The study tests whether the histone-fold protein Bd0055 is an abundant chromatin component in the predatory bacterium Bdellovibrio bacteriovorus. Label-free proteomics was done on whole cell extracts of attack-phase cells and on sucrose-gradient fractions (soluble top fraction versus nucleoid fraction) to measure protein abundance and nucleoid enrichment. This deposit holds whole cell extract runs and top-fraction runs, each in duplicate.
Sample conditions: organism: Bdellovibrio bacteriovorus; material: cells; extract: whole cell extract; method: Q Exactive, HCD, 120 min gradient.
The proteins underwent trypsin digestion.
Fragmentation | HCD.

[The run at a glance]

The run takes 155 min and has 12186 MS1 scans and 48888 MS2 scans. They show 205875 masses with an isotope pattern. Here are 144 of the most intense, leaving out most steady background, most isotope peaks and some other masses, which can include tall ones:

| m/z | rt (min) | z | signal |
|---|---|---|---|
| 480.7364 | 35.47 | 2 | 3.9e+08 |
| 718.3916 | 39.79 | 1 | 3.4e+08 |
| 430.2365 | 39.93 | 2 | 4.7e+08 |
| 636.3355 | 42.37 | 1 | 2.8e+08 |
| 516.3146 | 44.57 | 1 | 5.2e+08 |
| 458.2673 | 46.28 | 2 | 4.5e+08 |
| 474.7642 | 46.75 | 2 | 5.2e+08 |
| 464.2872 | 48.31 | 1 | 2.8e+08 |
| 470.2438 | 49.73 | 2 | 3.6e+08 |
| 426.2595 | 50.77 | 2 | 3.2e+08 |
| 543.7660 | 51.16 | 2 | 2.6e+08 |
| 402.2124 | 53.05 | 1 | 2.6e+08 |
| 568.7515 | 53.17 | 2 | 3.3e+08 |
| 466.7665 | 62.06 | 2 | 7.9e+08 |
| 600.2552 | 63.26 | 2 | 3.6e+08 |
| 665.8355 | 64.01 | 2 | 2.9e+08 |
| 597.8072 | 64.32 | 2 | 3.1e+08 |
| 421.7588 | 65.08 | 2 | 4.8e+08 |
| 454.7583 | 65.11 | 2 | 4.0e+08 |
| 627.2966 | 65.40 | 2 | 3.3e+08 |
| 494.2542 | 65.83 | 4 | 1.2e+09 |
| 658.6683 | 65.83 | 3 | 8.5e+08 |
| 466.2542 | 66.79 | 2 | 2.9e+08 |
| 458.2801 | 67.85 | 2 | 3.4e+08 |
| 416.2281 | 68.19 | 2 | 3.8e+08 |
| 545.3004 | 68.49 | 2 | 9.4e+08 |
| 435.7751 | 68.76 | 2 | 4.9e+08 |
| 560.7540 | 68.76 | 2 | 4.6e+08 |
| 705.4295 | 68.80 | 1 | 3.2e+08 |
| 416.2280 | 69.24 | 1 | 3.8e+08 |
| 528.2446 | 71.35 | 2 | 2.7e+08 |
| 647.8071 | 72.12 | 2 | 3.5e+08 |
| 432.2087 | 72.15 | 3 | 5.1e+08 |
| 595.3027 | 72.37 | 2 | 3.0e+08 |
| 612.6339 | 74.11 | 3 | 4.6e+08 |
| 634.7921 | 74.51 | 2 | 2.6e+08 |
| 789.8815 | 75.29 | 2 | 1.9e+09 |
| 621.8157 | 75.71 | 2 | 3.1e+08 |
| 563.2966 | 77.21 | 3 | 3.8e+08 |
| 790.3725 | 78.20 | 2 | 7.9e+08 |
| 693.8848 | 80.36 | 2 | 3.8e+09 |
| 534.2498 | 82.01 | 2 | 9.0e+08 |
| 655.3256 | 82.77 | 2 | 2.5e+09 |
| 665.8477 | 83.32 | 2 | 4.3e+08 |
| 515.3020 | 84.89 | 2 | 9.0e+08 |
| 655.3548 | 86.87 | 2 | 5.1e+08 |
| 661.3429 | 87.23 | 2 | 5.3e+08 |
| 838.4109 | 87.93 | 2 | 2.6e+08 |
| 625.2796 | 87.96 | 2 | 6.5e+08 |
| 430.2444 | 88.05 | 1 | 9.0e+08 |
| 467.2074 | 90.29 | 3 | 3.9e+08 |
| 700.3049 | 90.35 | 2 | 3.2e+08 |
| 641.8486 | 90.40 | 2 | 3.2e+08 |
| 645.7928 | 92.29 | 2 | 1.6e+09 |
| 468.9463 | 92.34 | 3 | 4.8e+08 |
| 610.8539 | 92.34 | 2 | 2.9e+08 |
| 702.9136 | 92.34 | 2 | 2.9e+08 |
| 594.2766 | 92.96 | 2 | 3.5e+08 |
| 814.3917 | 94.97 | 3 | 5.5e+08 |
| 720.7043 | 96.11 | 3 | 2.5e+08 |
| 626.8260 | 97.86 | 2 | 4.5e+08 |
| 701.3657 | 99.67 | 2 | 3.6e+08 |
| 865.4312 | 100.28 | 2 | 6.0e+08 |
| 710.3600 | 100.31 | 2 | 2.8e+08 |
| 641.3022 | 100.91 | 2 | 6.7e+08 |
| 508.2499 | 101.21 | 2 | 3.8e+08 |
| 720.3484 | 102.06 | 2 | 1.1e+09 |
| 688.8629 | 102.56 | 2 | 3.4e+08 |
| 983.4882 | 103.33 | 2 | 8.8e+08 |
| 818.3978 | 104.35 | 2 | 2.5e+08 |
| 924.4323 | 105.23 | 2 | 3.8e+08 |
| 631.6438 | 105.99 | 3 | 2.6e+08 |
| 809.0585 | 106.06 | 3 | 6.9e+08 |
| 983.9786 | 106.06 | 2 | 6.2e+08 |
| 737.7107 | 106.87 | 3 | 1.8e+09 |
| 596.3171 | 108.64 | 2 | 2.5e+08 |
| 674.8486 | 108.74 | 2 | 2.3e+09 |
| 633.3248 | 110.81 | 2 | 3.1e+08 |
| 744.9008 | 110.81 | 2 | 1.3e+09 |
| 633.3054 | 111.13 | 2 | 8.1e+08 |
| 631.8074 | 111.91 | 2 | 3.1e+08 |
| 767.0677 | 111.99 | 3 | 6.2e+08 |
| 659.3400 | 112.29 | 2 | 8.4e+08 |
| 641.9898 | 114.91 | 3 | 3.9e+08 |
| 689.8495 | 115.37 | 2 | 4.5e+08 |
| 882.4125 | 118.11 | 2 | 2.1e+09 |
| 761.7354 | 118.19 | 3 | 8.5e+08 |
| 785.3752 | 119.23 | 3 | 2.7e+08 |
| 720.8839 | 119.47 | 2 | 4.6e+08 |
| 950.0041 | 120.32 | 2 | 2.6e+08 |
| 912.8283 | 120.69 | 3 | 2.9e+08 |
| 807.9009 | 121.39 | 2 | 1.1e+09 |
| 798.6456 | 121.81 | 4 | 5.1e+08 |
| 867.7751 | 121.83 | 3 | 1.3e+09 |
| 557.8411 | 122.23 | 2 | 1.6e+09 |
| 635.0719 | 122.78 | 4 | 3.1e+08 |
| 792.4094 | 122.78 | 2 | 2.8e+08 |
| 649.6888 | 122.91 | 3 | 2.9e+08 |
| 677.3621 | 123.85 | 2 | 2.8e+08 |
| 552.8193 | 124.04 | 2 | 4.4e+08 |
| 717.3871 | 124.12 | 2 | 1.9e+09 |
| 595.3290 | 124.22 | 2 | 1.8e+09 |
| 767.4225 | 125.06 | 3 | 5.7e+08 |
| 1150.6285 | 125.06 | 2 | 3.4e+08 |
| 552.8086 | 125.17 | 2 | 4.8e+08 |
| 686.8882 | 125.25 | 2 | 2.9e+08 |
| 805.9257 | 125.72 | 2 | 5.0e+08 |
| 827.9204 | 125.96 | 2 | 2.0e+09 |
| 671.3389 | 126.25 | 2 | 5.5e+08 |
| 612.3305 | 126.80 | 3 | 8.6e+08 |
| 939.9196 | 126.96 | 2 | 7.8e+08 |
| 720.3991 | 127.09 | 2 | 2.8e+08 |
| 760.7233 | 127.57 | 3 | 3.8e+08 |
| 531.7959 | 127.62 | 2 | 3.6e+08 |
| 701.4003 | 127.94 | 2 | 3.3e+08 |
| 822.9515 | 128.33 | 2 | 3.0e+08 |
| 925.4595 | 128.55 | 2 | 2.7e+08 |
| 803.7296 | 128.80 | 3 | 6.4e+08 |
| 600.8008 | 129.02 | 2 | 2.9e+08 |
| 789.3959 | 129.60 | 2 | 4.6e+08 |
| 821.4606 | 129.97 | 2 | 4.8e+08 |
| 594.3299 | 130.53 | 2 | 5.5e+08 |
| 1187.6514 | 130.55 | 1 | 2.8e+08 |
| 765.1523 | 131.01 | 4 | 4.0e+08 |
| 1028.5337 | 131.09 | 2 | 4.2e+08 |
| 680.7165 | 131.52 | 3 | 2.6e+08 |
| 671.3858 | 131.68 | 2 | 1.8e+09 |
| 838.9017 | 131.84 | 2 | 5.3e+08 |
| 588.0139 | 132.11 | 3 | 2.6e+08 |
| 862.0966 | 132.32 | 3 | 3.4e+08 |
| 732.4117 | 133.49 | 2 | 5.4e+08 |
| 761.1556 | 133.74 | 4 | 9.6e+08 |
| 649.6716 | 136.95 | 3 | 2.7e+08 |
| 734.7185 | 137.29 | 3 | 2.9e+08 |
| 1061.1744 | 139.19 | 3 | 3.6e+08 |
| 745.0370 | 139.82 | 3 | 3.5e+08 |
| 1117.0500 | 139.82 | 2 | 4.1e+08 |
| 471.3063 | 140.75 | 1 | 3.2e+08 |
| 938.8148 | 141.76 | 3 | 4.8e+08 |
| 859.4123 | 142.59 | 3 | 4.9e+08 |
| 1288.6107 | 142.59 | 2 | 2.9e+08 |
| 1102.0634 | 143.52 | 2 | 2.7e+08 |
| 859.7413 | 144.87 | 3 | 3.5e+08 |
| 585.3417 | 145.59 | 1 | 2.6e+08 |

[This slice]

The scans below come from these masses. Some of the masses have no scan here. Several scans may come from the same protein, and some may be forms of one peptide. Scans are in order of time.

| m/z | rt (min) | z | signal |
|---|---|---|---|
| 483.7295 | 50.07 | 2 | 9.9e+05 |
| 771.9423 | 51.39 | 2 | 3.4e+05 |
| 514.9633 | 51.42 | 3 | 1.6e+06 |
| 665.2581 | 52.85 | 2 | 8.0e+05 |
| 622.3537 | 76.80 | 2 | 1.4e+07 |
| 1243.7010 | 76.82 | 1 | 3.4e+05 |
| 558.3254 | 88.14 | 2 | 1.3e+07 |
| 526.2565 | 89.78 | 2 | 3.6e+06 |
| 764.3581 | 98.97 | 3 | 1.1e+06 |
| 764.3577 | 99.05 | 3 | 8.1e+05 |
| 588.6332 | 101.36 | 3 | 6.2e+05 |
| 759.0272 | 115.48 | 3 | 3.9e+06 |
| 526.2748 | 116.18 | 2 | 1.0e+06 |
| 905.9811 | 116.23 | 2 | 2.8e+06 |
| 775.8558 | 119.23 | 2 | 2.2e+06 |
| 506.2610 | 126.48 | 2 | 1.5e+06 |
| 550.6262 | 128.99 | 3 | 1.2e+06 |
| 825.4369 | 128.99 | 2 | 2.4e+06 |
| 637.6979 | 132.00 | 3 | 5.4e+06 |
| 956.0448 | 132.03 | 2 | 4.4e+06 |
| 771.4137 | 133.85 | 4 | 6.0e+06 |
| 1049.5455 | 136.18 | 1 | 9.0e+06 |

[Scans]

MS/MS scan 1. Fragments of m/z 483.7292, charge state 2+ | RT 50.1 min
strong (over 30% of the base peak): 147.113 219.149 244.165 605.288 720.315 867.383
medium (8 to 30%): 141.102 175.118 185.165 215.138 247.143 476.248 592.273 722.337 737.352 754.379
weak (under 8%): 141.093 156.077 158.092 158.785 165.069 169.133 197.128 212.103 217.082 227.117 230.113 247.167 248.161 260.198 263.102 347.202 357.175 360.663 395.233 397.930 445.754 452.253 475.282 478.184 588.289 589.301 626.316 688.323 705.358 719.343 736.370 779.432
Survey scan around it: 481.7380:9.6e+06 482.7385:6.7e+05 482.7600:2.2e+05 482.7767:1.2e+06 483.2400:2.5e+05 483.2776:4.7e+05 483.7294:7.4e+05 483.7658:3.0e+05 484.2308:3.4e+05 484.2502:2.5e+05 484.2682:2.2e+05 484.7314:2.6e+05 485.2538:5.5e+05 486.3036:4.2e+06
Best match: VFDEETAR, very high
Fragment matches: y(6)+ at 720.315, a(2)+ at 219.149, y(7)+ at 867.383, y(5)+ at 605.288, y(4)+ at 476.248, y(1)+ at 175.118, b(2)+ at 247.143, y(3)+ at 347.202, y(4)-NH3++ at 230.113, FD internal at 263.102, y(6)++ at 360.663, y(1)-NH3+ at 158.092

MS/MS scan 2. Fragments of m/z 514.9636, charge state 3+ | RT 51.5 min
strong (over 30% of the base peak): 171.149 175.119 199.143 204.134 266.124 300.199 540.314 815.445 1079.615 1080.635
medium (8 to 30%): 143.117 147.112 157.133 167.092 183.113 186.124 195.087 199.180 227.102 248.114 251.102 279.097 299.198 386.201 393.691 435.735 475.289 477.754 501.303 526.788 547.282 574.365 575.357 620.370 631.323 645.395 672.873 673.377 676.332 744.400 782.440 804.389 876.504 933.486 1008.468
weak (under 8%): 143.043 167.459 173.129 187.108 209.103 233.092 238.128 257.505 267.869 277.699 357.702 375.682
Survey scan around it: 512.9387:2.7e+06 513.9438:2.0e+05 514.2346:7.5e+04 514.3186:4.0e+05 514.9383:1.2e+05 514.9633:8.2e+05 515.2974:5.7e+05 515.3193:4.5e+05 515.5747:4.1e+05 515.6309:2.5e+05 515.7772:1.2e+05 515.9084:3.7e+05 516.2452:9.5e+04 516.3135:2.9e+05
Best match: VVAGHPSIHAVTAVGK, very high
Fragment matches: a(2)+ at 171.149, AGH internal at 266.124, y(11)+ at 1079.615, y(11)++ at 540.314, y(2)+ at 204.134, b(2)+ at 199.143, y(7)+ at 645.395, y(5)+ at 475.289, y(1)+ at 147.112, y(8)+ at 782.440, y(6)+ at 574.365, y(2)-H2O+ at 186.124, y(14)++ at 672.873, y(2)-NH3+ at 187.108

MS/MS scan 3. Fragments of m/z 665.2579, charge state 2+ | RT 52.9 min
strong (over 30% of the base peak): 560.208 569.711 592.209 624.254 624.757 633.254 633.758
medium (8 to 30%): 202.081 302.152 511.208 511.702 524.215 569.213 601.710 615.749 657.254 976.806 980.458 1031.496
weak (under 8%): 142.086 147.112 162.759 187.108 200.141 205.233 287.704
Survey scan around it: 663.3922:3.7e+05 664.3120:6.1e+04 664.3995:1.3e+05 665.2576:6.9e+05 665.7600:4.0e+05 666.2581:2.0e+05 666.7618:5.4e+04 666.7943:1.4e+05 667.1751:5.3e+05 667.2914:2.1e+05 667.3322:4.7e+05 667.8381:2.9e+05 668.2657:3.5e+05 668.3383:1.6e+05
Best match: none found

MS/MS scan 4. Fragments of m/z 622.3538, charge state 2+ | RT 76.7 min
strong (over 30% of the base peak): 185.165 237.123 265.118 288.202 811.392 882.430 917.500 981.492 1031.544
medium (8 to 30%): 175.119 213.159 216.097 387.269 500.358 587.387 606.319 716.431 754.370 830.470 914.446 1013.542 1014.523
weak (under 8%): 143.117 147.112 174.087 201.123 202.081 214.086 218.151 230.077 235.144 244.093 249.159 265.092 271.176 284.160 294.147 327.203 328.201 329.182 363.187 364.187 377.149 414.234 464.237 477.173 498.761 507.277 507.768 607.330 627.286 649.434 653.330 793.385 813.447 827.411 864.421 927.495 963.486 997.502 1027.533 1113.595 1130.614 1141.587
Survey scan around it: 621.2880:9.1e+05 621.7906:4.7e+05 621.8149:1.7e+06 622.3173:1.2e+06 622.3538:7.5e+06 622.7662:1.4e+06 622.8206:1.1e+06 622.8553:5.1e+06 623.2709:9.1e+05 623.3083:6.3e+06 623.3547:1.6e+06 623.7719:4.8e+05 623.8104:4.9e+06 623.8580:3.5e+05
Best match: LVNSNESIVLR, very high
Fragment matches: y(9)+ at 1031.544, a(2)+ at 185.165, y(8)+ at 917.500, y(2)+ at 288.202, y(5)+ at 587.387, b(2)+ at 213.159, y(9)-NH3+ at 1014.523, y(7)+ at 830.470, y(6)+ at 716.431, y(1)+ at 175.119, y(3)+ at 387.269, y(4)+ at 500.358, y(9)-H2O+ at 1013.542, NS internal at 202.081, y(9)-NH3++ at 507.768, b(3)+ at 327.203, y(7)-NH3+ at 813.447, y(10)+ at 1130.614, NE internal at 244.093, NS-CO internal at 174.087, y(10)-NH3+ at 1113.595, y(9)-H2O++ at 507.277, SI internal at 201.123, b(4)+ at 414.234, y(2)-NH3+ at 271.176
Looks chimeric with: TNLSSLYTSEK (2+, m/z 621.81): y(1)+ at 147.112, b(2)+ at 216.097, b(3)+ at 329.182, y(3)+ at 363.187, y(4)+ at 464.237, y(7)+ at 827.411, y(8)+ at 914.446, y(9)+ at 1027.533

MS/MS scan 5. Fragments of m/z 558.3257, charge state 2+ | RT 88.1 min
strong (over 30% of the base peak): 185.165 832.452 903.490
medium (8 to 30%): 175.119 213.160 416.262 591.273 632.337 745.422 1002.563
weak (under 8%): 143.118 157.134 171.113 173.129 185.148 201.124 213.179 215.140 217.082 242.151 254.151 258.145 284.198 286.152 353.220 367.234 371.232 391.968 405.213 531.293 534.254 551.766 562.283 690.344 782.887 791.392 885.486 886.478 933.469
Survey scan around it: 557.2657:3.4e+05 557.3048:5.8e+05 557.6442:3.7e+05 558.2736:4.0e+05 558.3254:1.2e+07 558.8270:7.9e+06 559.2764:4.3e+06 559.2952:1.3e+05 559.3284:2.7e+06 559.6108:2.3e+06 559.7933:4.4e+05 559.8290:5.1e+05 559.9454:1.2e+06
Best match: IVASLTDLQR, very high
Fragment matches: y(8)+ at 903.490, a(2)+ at 185.165, y(7)+ at 832.452, b(2)+ at 213.160, y(5)+ at 632.337, y(3)+ at 416.262, y(6)+ at 745.422, y(1)+ at 175.119, y(9)+ at 1002.563, y(8)-H2O+ at 885.486, y(4)+ at 531.293, b(3)+ at 284.198, SL internal at 201.124, LT internal at 215.140, y(2)-NH3+ at 286.152, VA-CO internal at 143.118, SL-CO internal at 173.129, b(4)-H2O+ at 353.220, VA internal at 171.113, TD internal at 217.082, LQ internal at 242.151, b(4)+ at 371.232, VAS internal at 258.145
Looks chimeric with: ELGIQAASDTVGETER (3+, m/z 559.28): y(3)+ at 405.213, y(4)+ at 534.254, y(5)+ at 591.273, y(6)+ at 690.344, y(7)+ at 791.392

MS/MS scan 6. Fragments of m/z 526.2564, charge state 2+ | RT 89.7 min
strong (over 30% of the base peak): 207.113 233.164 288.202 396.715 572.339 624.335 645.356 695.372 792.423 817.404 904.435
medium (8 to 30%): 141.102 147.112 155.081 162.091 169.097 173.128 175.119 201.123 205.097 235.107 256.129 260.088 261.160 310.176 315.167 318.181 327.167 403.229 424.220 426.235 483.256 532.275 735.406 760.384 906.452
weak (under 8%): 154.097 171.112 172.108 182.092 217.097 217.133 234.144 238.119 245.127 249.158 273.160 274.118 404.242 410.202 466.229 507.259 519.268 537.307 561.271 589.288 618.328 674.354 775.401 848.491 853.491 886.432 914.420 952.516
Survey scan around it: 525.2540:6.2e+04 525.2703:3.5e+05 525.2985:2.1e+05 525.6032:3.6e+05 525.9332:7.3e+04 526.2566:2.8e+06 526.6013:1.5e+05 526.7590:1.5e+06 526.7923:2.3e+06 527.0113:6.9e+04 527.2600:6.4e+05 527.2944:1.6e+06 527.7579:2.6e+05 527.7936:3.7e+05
Best match: FSGDLEDLR, very high
Fragment matches: y(7)+ at 817.404, y(2)+ at 288.202, y(8)+ at 904.435, a(2)+ at 207.113, y(5)+ at 645.356, b(2)+ at 235.107, y(1)+ at 175.119, y(4)+ at 532.275, y(6)+ at 760.384, y(3)+ at 403.229, SGD internal at 260.088, b(3)-H2O+ at 274.118, b(2)-H2O+ at 217.097, y(8)-H2O+ at 886.432
Looks chimeric with: FLPASLNYK (2+, m/z 526.79): y(1)+ at 147.112, b(2)+ at 261.160, y(2)+ at 310.176, y(3)+ at 424.220, y(5)+ at 624.335, y(6)+ at 695.372, y(7)+ at 792.423

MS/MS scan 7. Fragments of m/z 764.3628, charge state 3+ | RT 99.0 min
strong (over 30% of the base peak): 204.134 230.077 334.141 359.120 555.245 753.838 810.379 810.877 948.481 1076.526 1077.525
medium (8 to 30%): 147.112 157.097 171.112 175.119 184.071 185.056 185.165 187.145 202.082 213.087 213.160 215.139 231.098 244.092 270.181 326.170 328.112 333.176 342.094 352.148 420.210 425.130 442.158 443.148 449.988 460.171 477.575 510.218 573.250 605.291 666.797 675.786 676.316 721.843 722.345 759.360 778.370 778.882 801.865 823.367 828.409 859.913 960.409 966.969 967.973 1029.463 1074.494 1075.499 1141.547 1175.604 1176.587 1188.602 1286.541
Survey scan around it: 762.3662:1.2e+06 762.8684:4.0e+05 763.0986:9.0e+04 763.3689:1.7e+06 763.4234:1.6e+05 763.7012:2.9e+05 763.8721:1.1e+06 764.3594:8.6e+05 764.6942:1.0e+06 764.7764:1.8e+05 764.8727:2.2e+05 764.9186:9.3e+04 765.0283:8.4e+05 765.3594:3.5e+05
Best match: NDETLVLGVEFNHM[Oxidation]ANASEGK, high
Fragment matches: b(2)+ at 230.077, b(3)+ at 359.120, y(15)++ 13C at 810.877, y(2)+ at 204.134, y(15)++ at 810.379, y(14)++ at 753.838, b(5)-H2O+ at 555.245, b(4)-H2O+ at 442.158, a(2)+ at 202.082, y(1)+ at 147.112, y(4)+ at 420.210, TL internal at 215.139, y(9)+ at 960.409, y(8)-CH4SO+ at 759.360, b(5)+ at 573.250, y(16)++ at 859.913, LG internal at 171.112, y(15)-NH3++ at 801.865, VLG internal at 270.181, y(8)+ at 823.367, b(4)+ at 460.171, y(12)-H2O++ at 666.797, y(3)+ at 333.176, y(12)++ at 675.786, LV-CO internal at 185.165, y(18)++ at 966.969, y(7)+ at 676.316, b(3)-NH3+ at 342.094, TL-CO internal at 187.145, ET internal at 231.098, b(4)-NH3+ at 443.148, y(6)+ at 605.291, ET-H2O internal at 213.087, LV internal at 213.160, GV internal at 157.097

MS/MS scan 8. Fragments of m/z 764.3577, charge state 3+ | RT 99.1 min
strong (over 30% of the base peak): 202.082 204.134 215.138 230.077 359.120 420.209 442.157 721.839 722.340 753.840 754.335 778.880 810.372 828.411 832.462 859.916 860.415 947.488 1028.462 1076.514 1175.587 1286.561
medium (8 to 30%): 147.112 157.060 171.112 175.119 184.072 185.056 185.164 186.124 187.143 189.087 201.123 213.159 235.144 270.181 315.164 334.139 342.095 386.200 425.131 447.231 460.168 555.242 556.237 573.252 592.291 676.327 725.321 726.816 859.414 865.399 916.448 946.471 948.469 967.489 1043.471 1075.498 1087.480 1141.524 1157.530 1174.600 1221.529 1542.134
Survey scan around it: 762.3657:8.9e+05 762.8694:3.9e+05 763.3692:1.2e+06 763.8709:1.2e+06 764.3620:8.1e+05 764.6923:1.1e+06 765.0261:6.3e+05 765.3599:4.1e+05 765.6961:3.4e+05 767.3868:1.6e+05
The same precursor as scan 7 and at about the same time. Shared peaks include scan 7's b(5)+, y(1)+, y(2)+, y(4)+, y(7)+, y(14)++, y(15)++ and y(16)++.
Best match: NDETLVLGVEFNHM[Oxidation]ANASEGK, very high
Fragment matches: y(14)++ 13C at 754.335, b(2)+ at 230.077, y(15)++ at 810.372, y(14)++ at 753.840, y(16)++ 13C at 860.415, y(14)-CH4SO++ 13C at 722.340, b(4)-H2O+ at 442.157, y(2)+ at 204.134, b(3)+ at 359.120, y(14)-CH4SO++ at 721.839, y(16)++ at 859.916, y(4)+ at 420.209, a(2)+ at 202.082, y(1)+ at 147.112, b(4)+ at 460.168, y(11)-CH4SO+ at 1157.530, y(11)+ at 1221.529, y(7)+ at 676.327, b(5)+ at 573.252, y(17)++ at 916.448, VLG internal at 270.181, b(5)-H2O+ at 555.242, y(13)++ at 725.321, b(3)-NH3+ at 342.095, y(3)-H2O+ at 315.164, y(2)-H2O+ at 186.124

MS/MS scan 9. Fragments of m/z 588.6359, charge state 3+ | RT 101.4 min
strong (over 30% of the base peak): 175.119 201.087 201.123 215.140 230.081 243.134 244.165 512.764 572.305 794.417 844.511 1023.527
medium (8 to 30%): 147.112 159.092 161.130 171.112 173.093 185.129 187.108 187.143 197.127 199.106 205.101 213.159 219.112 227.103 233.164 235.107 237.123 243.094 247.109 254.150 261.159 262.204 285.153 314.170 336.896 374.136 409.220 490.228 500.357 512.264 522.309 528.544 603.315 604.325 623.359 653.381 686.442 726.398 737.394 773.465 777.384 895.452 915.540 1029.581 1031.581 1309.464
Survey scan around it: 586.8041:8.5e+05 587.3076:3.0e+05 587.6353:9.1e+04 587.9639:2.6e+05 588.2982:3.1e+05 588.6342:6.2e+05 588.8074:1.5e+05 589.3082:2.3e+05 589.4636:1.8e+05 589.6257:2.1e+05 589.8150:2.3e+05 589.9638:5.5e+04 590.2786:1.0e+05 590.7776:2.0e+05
Best match: AELEALNPGSELHLDR, moderate
Fragment matches: y(9)+ at 1023.527, y(1)+ at 175.119, b(2)+ at 201.087, a(2)+ at 173.093, y(9)++ at 512.264, b(9)+ at 895.452, b(3)+ at 314.170

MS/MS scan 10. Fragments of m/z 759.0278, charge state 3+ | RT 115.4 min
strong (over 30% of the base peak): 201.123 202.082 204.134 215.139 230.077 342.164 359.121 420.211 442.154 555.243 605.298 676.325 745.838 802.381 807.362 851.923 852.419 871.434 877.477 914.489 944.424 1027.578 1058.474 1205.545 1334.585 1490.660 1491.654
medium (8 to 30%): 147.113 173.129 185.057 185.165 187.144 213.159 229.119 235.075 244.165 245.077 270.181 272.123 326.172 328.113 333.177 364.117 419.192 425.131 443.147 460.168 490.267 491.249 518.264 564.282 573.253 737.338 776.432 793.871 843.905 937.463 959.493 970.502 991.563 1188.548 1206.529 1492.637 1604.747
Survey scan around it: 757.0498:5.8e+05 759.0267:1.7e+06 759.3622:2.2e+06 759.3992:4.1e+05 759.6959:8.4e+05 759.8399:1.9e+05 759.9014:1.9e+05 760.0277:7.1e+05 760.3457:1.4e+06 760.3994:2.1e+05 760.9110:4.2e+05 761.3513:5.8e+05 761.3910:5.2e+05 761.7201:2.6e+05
Compared with scan 8, the neutral mass is about 15.99 Da lighter. The peaks in common include that scan's b(2)+, b(3)+, b(4)+, b(5)+, y(1)+, y(2)+, y(4)+ and y(7)+. Moved by the same mass, divided by the ion's charge: that scan's y(11)+ to 1205.545, y(14)++ to 745.838, y(15)++ to 802.381, y(16)++ to 851.923.
Best match: NDETLVLGVEFNHMANASEGK, very high
Fragment matches: b(2)+ at 230.077, y(15)++ at 802.381, y(14)++ at 745.838, y(8)+ at 807.362, y(2)+ at 204.134, TL internal at 215.139, b(3)+ at 359.121, y(16)++ 13C at 852.419, y(7)+ at 676.325, b(4)-H2O+ at 442.154, y(14)+ 13C at 1491.654, y(14)+ at 1490.660, y(9)+ at 944.424, y(16)++ at 851.923, y(12)+ at 1334.585, y(11)+ at 1205.545, y(10)+ at 1058.474, b(5)-H2O+ at 555.243, a(2)+ at 202.082, y(6)+ at 605.298, y(4)+ at 420.211, VE-CO internal at 201.123, LV-CO internal at 185.165, y(15)-NH3++ at 793.871, b(4)+ at 460.168, y(1)+ at 147.113, LV internal at 213.159, TL-CO internal at 187.144, VLG internal at 270.181, y(3)+ at 333.177, b(4)-NH3+ at 443.147, b(5)+ at 573.253, y(5)+ at 491.249, VE internal at 229.119, DE internal at 245.077, y(14)-NH3++ at 737.338

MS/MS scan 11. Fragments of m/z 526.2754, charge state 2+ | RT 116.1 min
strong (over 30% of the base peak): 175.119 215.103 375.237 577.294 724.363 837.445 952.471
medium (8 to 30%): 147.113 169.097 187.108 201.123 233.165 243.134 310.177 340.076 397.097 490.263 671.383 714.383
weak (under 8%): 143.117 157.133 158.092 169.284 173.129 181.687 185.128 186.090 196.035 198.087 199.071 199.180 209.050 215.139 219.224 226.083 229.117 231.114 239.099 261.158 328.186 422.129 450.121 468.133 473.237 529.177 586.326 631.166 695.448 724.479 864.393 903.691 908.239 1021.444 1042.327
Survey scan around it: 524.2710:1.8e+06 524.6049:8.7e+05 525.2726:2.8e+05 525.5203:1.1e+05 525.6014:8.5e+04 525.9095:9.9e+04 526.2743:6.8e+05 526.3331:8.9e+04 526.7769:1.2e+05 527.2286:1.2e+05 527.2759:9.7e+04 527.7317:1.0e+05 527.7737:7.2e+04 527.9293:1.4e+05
Best match: VDLFSDLSR, very high
Fragment matches: y(6)+ at 724.363, y(5)+ at 577.294, y(7)+ at 837.445, y(8)+ at 952.471, b(2)+ at 215.103, y(3)+ at 375.237, y(1)+ at 175.119, a(2)+ at 187.108, LF-CO internal at 233.165, b(3)-H2O+ at 310.177, y(4)+ at 490.263, LS internal at 201.123, b(3)+ at 328.186, LS-CO internal at 173.129, y(4)-NH3+ at 473.237, DL internal at 229.117, y(1)-NH3+ at 158.092, LF internal at 261.158

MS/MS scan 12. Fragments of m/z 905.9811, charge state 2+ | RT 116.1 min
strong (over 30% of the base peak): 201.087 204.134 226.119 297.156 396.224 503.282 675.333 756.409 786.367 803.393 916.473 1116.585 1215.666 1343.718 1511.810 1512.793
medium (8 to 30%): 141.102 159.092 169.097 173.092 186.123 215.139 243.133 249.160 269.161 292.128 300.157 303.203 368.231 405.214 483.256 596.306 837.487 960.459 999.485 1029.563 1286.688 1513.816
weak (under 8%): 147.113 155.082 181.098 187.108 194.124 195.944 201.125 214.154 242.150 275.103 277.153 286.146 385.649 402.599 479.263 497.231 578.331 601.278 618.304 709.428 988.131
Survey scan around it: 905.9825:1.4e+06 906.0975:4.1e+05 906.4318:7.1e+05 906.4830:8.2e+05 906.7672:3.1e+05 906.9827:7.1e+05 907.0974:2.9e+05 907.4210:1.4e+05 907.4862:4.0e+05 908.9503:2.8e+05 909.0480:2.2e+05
Best match: AEVPAGAVSLLQGDAEVGK, very high
Fragment matches: y(11)+ at 1116.585, b(2)+ at 201.087, PAGA internal at 297.156, y(16)++ at 756.409, PAGAV internal at 396.224, y(16)+ at 1511.810, y(12)+ at 1215.666, y(9)+ at 916.473, y(7)+ at 675.333, PAG internal at 226.119, y(14)+ at 1343.718, y(5)+ at 503.282, y(8)-NH3+ at 786.367, y(8)+ at 803.393, y(2)+ at 204.134, y(3)+ at 303.203, PAGAVS internal at 483.256, a(2)+ at 173.092, y(10)+ at 1029.563, b(3)+ at 300.157, PA internal at 169.097, b(7)+ at 596.306, y(13)+ at 1286.688, y(2)-H2O+ at 186.123, PA-CO internal at 141.102, y(6)+ at 618.304, y(6)-NH3+ at 601.278, LQ internal at 242.150, SL internal at 201.125, LQ-CO internal at 214.154, y(2)-NH3+ at 187.108, y(1)+ at 147.113

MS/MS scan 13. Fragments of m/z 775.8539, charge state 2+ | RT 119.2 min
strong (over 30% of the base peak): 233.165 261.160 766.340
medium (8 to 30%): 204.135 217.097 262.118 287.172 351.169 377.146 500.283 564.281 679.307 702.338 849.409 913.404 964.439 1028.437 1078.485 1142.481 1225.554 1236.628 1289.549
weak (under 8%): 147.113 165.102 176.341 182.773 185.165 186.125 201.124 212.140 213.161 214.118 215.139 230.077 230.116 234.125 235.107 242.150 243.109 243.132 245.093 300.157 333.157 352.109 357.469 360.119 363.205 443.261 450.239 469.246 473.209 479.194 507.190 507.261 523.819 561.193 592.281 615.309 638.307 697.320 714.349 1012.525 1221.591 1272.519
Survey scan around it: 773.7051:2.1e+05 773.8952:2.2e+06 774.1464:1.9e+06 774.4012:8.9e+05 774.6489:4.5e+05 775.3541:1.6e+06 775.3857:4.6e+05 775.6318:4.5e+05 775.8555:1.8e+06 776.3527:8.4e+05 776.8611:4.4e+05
Best match: no peptide assigned

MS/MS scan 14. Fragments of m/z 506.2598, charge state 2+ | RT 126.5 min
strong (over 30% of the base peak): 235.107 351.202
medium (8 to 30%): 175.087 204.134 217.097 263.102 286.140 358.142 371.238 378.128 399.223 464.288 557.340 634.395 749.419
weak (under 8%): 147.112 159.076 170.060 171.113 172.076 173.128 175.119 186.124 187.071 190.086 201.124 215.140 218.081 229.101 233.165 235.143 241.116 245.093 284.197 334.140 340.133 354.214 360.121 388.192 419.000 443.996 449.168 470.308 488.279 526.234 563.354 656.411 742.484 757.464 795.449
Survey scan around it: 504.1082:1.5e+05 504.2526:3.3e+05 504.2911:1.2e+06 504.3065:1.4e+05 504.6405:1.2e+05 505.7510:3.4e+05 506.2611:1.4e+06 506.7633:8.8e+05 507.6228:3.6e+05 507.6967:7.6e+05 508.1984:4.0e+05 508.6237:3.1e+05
Best match: DFDAVIFGK, very high
Fragment matches: a(2)+ at 235.107, y(3)+ at 351.202, y(7)+ at 749.419, y(2)+ at 204.134, y(4)+ at 464.288, DAV internal at 286.140, b(2)+ at 263.102, b(3)+ at 378.128, y(6)+ at 634.395, DAVI internal at 399.223, y(5)+ at 563.354, DA internal at 187.071, y(1)+ at 147.112, b(4)+ at 449.168, y(2)-H2O+ at 186.124, b(2)-H2O+ at 245.093, AV internal at 171.113, DA-CO internal at 159.076, AVI internal at 284.197, b(3)-H2O+ at 360.121, FDA internal at 334.140

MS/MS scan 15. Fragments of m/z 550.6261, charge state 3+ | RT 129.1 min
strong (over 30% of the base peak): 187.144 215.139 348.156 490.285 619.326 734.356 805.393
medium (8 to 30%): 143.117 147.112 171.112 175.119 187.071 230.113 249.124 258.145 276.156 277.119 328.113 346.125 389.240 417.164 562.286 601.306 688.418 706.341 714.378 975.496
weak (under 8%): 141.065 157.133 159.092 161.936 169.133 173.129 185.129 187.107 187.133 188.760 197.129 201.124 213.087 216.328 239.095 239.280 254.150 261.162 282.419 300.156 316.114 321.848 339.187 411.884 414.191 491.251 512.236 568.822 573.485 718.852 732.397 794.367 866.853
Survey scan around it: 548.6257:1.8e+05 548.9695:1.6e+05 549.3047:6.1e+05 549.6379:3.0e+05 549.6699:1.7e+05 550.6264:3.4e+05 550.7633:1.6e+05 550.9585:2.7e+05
Best match: TLFEAIGIADETIEK, very high
Fragment matches: y(7)+ at 805.393, a(2)+ at 187.144, y(6)+ at 734.356, y(5)+ at 619.326, FEA internal at 348.156, y(4)+ at 490.285, b(2)+ at 215.139, IG-CO internal at 143.117, y(2)-H2O+ at 258.145, FE internal at 277.119, FE-CO internal at 249.124, y(9)+ at 975.496, y(3)+ at 389.240, AD internal at 187.071, DET-H2O internal at 328.113, b(5)+ at 562.286, y(1)+ at 147.112, b(7)-H2O+ at 714.378, y(2)+ at 276.156, ADET internal at 417.164, IG internal at 171.112, DET internal at 346.125, b(7)+ at 732.397, b(2)-H2O+ at 197.129, IAD internal at 300.156, b(4)+ at 491.251, ADE internal at 316.114, LF internal at 261.162, AI internal at 185.129, AI-CO internal at 157.133

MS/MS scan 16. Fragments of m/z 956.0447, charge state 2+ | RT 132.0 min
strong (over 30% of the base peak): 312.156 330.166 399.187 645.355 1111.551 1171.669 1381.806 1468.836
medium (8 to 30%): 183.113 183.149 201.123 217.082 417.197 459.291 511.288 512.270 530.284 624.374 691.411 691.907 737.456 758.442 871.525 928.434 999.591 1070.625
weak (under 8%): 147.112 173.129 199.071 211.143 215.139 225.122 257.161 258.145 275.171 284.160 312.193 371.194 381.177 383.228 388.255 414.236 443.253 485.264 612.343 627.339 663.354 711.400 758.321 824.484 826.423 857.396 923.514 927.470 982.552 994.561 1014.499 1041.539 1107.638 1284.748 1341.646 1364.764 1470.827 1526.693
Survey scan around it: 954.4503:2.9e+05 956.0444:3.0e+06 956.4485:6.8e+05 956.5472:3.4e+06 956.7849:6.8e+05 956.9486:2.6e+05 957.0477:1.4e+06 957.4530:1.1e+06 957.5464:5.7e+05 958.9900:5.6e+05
Best match: ISELSPITAQILGEALQK, very high
Fragment matches: y(13)+ at 1381.806, b(3)-H2O+ at 312.156, y(11)+ at 1171.669, b(3)+ at 330.166, y(6)+ at 645.355, y(14)+ at 1468.836, y(7)+ at 758.442, y(10)+ at 1070.625, b(2)+ at 201.123, y(8)+ at 871.525, y(9)+ at 999.591, y(4)+ at 459.291, SELS internal at 417.197, PI-CO internal at 183.149, y(13)++ 13C at 691.907, SE internal at 217.082, y(13)++ at 691.411, PITAQ internal at 511.288, PITAQI internal at 624.374, b(5)-H2O+ at 512.270, b(2)-H2O+ at 183.113, b(5)+ at 530.284, b(6)+ at 627.339, y(3)+ at 388.255, b(4)+ at 443.253, y(9)-NH3+ at 982.552, LGEA internal at 371.194, y(2)+ at 275.171, PIT internal at 312.193, y(12)+ at 1284.748, PI internal at 211.143, IT internal at 215.139, a(2)+ at 173.129, PITA internal at 383.228, SE-H2O internal at 199.071, y(2)-NH3+ at 258.145, y(1)+ at 147.112, y(2)-H2O+ at 257.161, y(13)-NH3+ at 1364.764, ITAQ internal at 414.236
Looks chimeric with: VPSTEDLDAIEGIDANDPSTYNGLFGR (3+, m/z 956.12): b(3)+ at 284.160, y(6)+ at 663.354, y(7)+ at 826.423, y(8)+ at 927.470, y(9)+ at 1014.499, y(10)+ at 1111.551, y(14)+ at 1526.693

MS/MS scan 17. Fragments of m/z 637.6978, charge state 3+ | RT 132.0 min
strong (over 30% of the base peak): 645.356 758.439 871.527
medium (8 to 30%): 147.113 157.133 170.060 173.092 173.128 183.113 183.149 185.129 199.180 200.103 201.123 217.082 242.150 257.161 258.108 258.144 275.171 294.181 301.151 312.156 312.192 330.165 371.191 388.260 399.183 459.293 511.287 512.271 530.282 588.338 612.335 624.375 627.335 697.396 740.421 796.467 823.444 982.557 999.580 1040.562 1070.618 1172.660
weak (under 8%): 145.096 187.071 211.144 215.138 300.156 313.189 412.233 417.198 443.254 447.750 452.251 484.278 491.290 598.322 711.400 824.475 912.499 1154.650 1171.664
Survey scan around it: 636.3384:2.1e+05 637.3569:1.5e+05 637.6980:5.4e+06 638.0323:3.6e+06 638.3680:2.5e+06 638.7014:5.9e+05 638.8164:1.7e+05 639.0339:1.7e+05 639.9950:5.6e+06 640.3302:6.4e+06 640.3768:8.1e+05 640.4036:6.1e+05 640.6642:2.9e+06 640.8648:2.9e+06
Same neutral mass as scan 16, in a different charge state and at about the same time. The peaks in common include that scan's y(3)+, y(4)+, y(6)+, y(7)+, y(8)+, y(9)+, y(10)+ and y(11)+.
Best match: ISELSPITAQILGEALQK, very high
Fragment matches: y(6)+ at 645.356, y(7)+ at 758.439, y(8)+ at 871.527, PITAQ internal at 511.287, y(4)+ at 459.293, y(2)-NH3+ at 258.144, b(3)-H2O+ at 312.156, b(3)+ at 330.165, LGEA internal at 371.191, GEA internal at 258.108, y(2)+ at 275.171, b(2)+ at 201.123, b(7)+ at 740.421, b(10)+ at 1040.562, b(5)-H2O+ at 512.271, y(5)+ at 588.338, PIT-H2O internal at 294.181, PI-CO internal at 183.149, AQ internal at 200.103, b(6)+ at 627.335, TAQ internal at 301.151, y(2)-H2O+ at 257.161, y(3)+ at 388.260, AL internal at 185.129, a(2)+ at 173.128, y(9)-NH3+ at 982.557, y(1)+ at 147.113, y(9)+ at 999.580, y(11)+ 13C at 1172.660, SE internal at 217.082, AL-CO internal at 157.133, TA internal at 173.092, PIT internal at 312.192, b(2)-H2O+ at 183.113, QI internal at 242.150, PITAQI internal at 624.375, b(5)+ at 530.282, y(10)+ at 1070.618, AQI internal at 313.189, SELS internal at 417.198, LGE internal at 300.156, y(11)+ at 1171.664, b(9)+ at 912.499, b(4)+ at 443.254, PI internal at 211.144, IT internal at 215.138, TA-CO internal at 145.096, y(11)-NH3+ at 1154.650, GE internal at 187.071, y(9)-H2O++ at 491.290

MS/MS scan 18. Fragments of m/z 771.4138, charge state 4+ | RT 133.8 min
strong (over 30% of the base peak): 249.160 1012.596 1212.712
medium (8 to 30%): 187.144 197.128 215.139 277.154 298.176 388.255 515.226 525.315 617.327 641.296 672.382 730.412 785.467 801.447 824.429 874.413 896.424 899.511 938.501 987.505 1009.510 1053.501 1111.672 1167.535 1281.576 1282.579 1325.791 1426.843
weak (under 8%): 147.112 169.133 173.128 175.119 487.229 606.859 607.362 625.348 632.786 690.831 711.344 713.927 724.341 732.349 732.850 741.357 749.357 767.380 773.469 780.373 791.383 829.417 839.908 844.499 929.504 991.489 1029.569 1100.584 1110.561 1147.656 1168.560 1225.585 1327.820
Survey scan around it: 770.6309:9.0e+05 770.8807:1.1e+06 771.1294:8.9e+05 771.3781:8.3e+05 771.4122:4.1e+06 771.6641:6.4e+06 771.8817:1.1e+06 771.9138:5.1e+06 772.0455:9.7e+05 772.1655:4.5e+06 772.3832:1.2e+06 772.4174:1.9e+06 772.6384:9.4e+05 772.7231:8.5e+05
Best match: YLFETHPVINDNNVTLTVLNLFHLQK, very high
Fragment matches: a(2)+ at 249.160, y(8)+ at 1012.596, y(10)+ at 1212.712, b(2)+ at 277.154, y(7)+ at 899.511, y(12)+ at 1426.843, y(4)+ at 525.315, y(5)+ at 672.382, y(9)+ at 1111.672, y(11)+ at 1325.791, b(8)+ at 987.505, TL-CO internal at 187.144, y(3)+ at 388.255, FETH internal at 515.226, y(6)+ at 785.467, TL internal at 215.139, PV internal at 197.128, y(1)+ at 147.112, b(6)+ at 791.383, PV-CO internal at 169.133, b(9)+ at 1100.584, y(10)++ 13C at 607.362, y(10)++ at 606.859, y(12)++ at 713.927

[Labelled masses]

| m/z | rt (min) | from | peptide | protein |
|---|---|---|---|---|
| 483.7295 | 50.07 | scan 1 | VFDEETAR | Uncharacterized protein (Q6MI78) |
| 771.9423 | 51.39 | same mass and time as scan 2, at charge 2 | VVAGHPSIHAVTAVGK | 2-hydroxymuconic semialdehyde dehydrogenase (Q6MQ98) |
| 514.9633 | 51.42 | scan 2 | VVAGHPSIHAVTAVGK | 2-hydroxymuconic semialdehyde dehydrogenase (Q6MQ98) |
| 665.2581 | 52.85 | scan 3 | unlabelled | - |
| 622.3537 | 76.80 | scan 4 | LVNSNESIVLR | PilZ domain-containing protein (Q6MJA1) |
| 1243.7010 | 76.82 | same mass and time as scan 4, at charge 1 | LVNSNESIVLR | PilZ domain-containing protein (Q6MJA1) |
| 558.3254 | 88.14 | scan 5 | IVASLTDLQR | PilZ domain-containing protein (Q6MJA1) |
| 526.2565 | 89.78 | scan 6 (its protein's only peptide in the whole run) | FSGDLEDLR | yadH (rests on one peptide) |
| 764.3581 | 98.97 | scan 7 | NDETLVLGVEFNHM[Oxidation]ANASEGK | PilZ domain-containing protein (Q6MJA1) |
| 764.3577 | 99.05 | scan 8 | NDETLVLGVEFNHM[Oxidation]ANASEGK | PilZ domain-containing protein (Q6MJA1) |
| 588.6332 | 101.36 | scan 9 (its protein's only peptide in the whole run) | AELEALNPGSELHLDR (uncertain) | UspA domain-containing protein (Q6MGV2), if the peptide is right (rests on one peptide) |
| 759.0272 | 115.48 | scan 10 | NDETLVLGVEFNHMANASEGK | PilZ domain-containing protein (Q6MJA1) |
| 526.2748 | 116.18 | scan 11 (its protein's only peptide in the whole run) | VDLFSDLSR | Zinc-regulated TonB-dependent outer membrane receptor (Q6MI10) (rests on one peptide) |
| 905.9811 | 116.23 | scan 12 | AEVPAGAVSLLQGDAEVGK | 2-hydroxymuconic semialdehyde dehydrogenase (Q6MQ98) |
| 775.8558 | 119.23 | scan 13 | unlabelled | - |
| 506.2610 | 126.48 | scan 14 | DFDAVIFGK | Uncharacterized protein (Q6MI78) |
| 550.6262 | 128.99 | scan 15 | TLFEAIGIADETIEK | Uncharacterized protein (Q6MI78) |
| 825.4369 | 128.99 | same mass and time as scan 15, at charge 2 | TLFEAIGIADETIEK | Uncharacterized protein (Q6MI78) |
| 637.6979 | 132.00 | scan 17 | ISELSPITAQILGEALQK | 2-hydroxymuconic semialdehyde dehydrogenase (Q6MQ98) |
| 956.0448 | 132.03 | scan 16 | ISELSPITAQILGEALQK | 2-hydroxymuconic semialdehyde dehydrogenase (Q6MQ98) |
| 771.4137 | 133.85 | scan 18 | YLFETHPVINDNNVTLTVLNLFHLQK | PilZ domain-containing protein (Q6MJA1) |
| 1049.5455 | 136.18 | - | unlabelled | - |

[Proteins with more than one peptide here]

- Scans 1, 14 and 15: 3 peptides of Uncharacterized protein (Bd3291, Q6MI78). These scans cover residues 4-18, 151-158 and 276-284 of its 310 residues.
- Scans 2, 12, 16 and 17: 3 peptides of 2-hydroxymuconic semialdehyde dehydrogenase (Bd0581, Q6MQ98). These scans cover residues 163-215 of its 461 residues.
- Scans 4, 5, 7, 8, 10 and 18: 4 peptides of PilZ domain-containing protein (Bd2880, Q6MJA1). These scans cover residues 24-34, 83-108 and 190-220 of its 228 residues.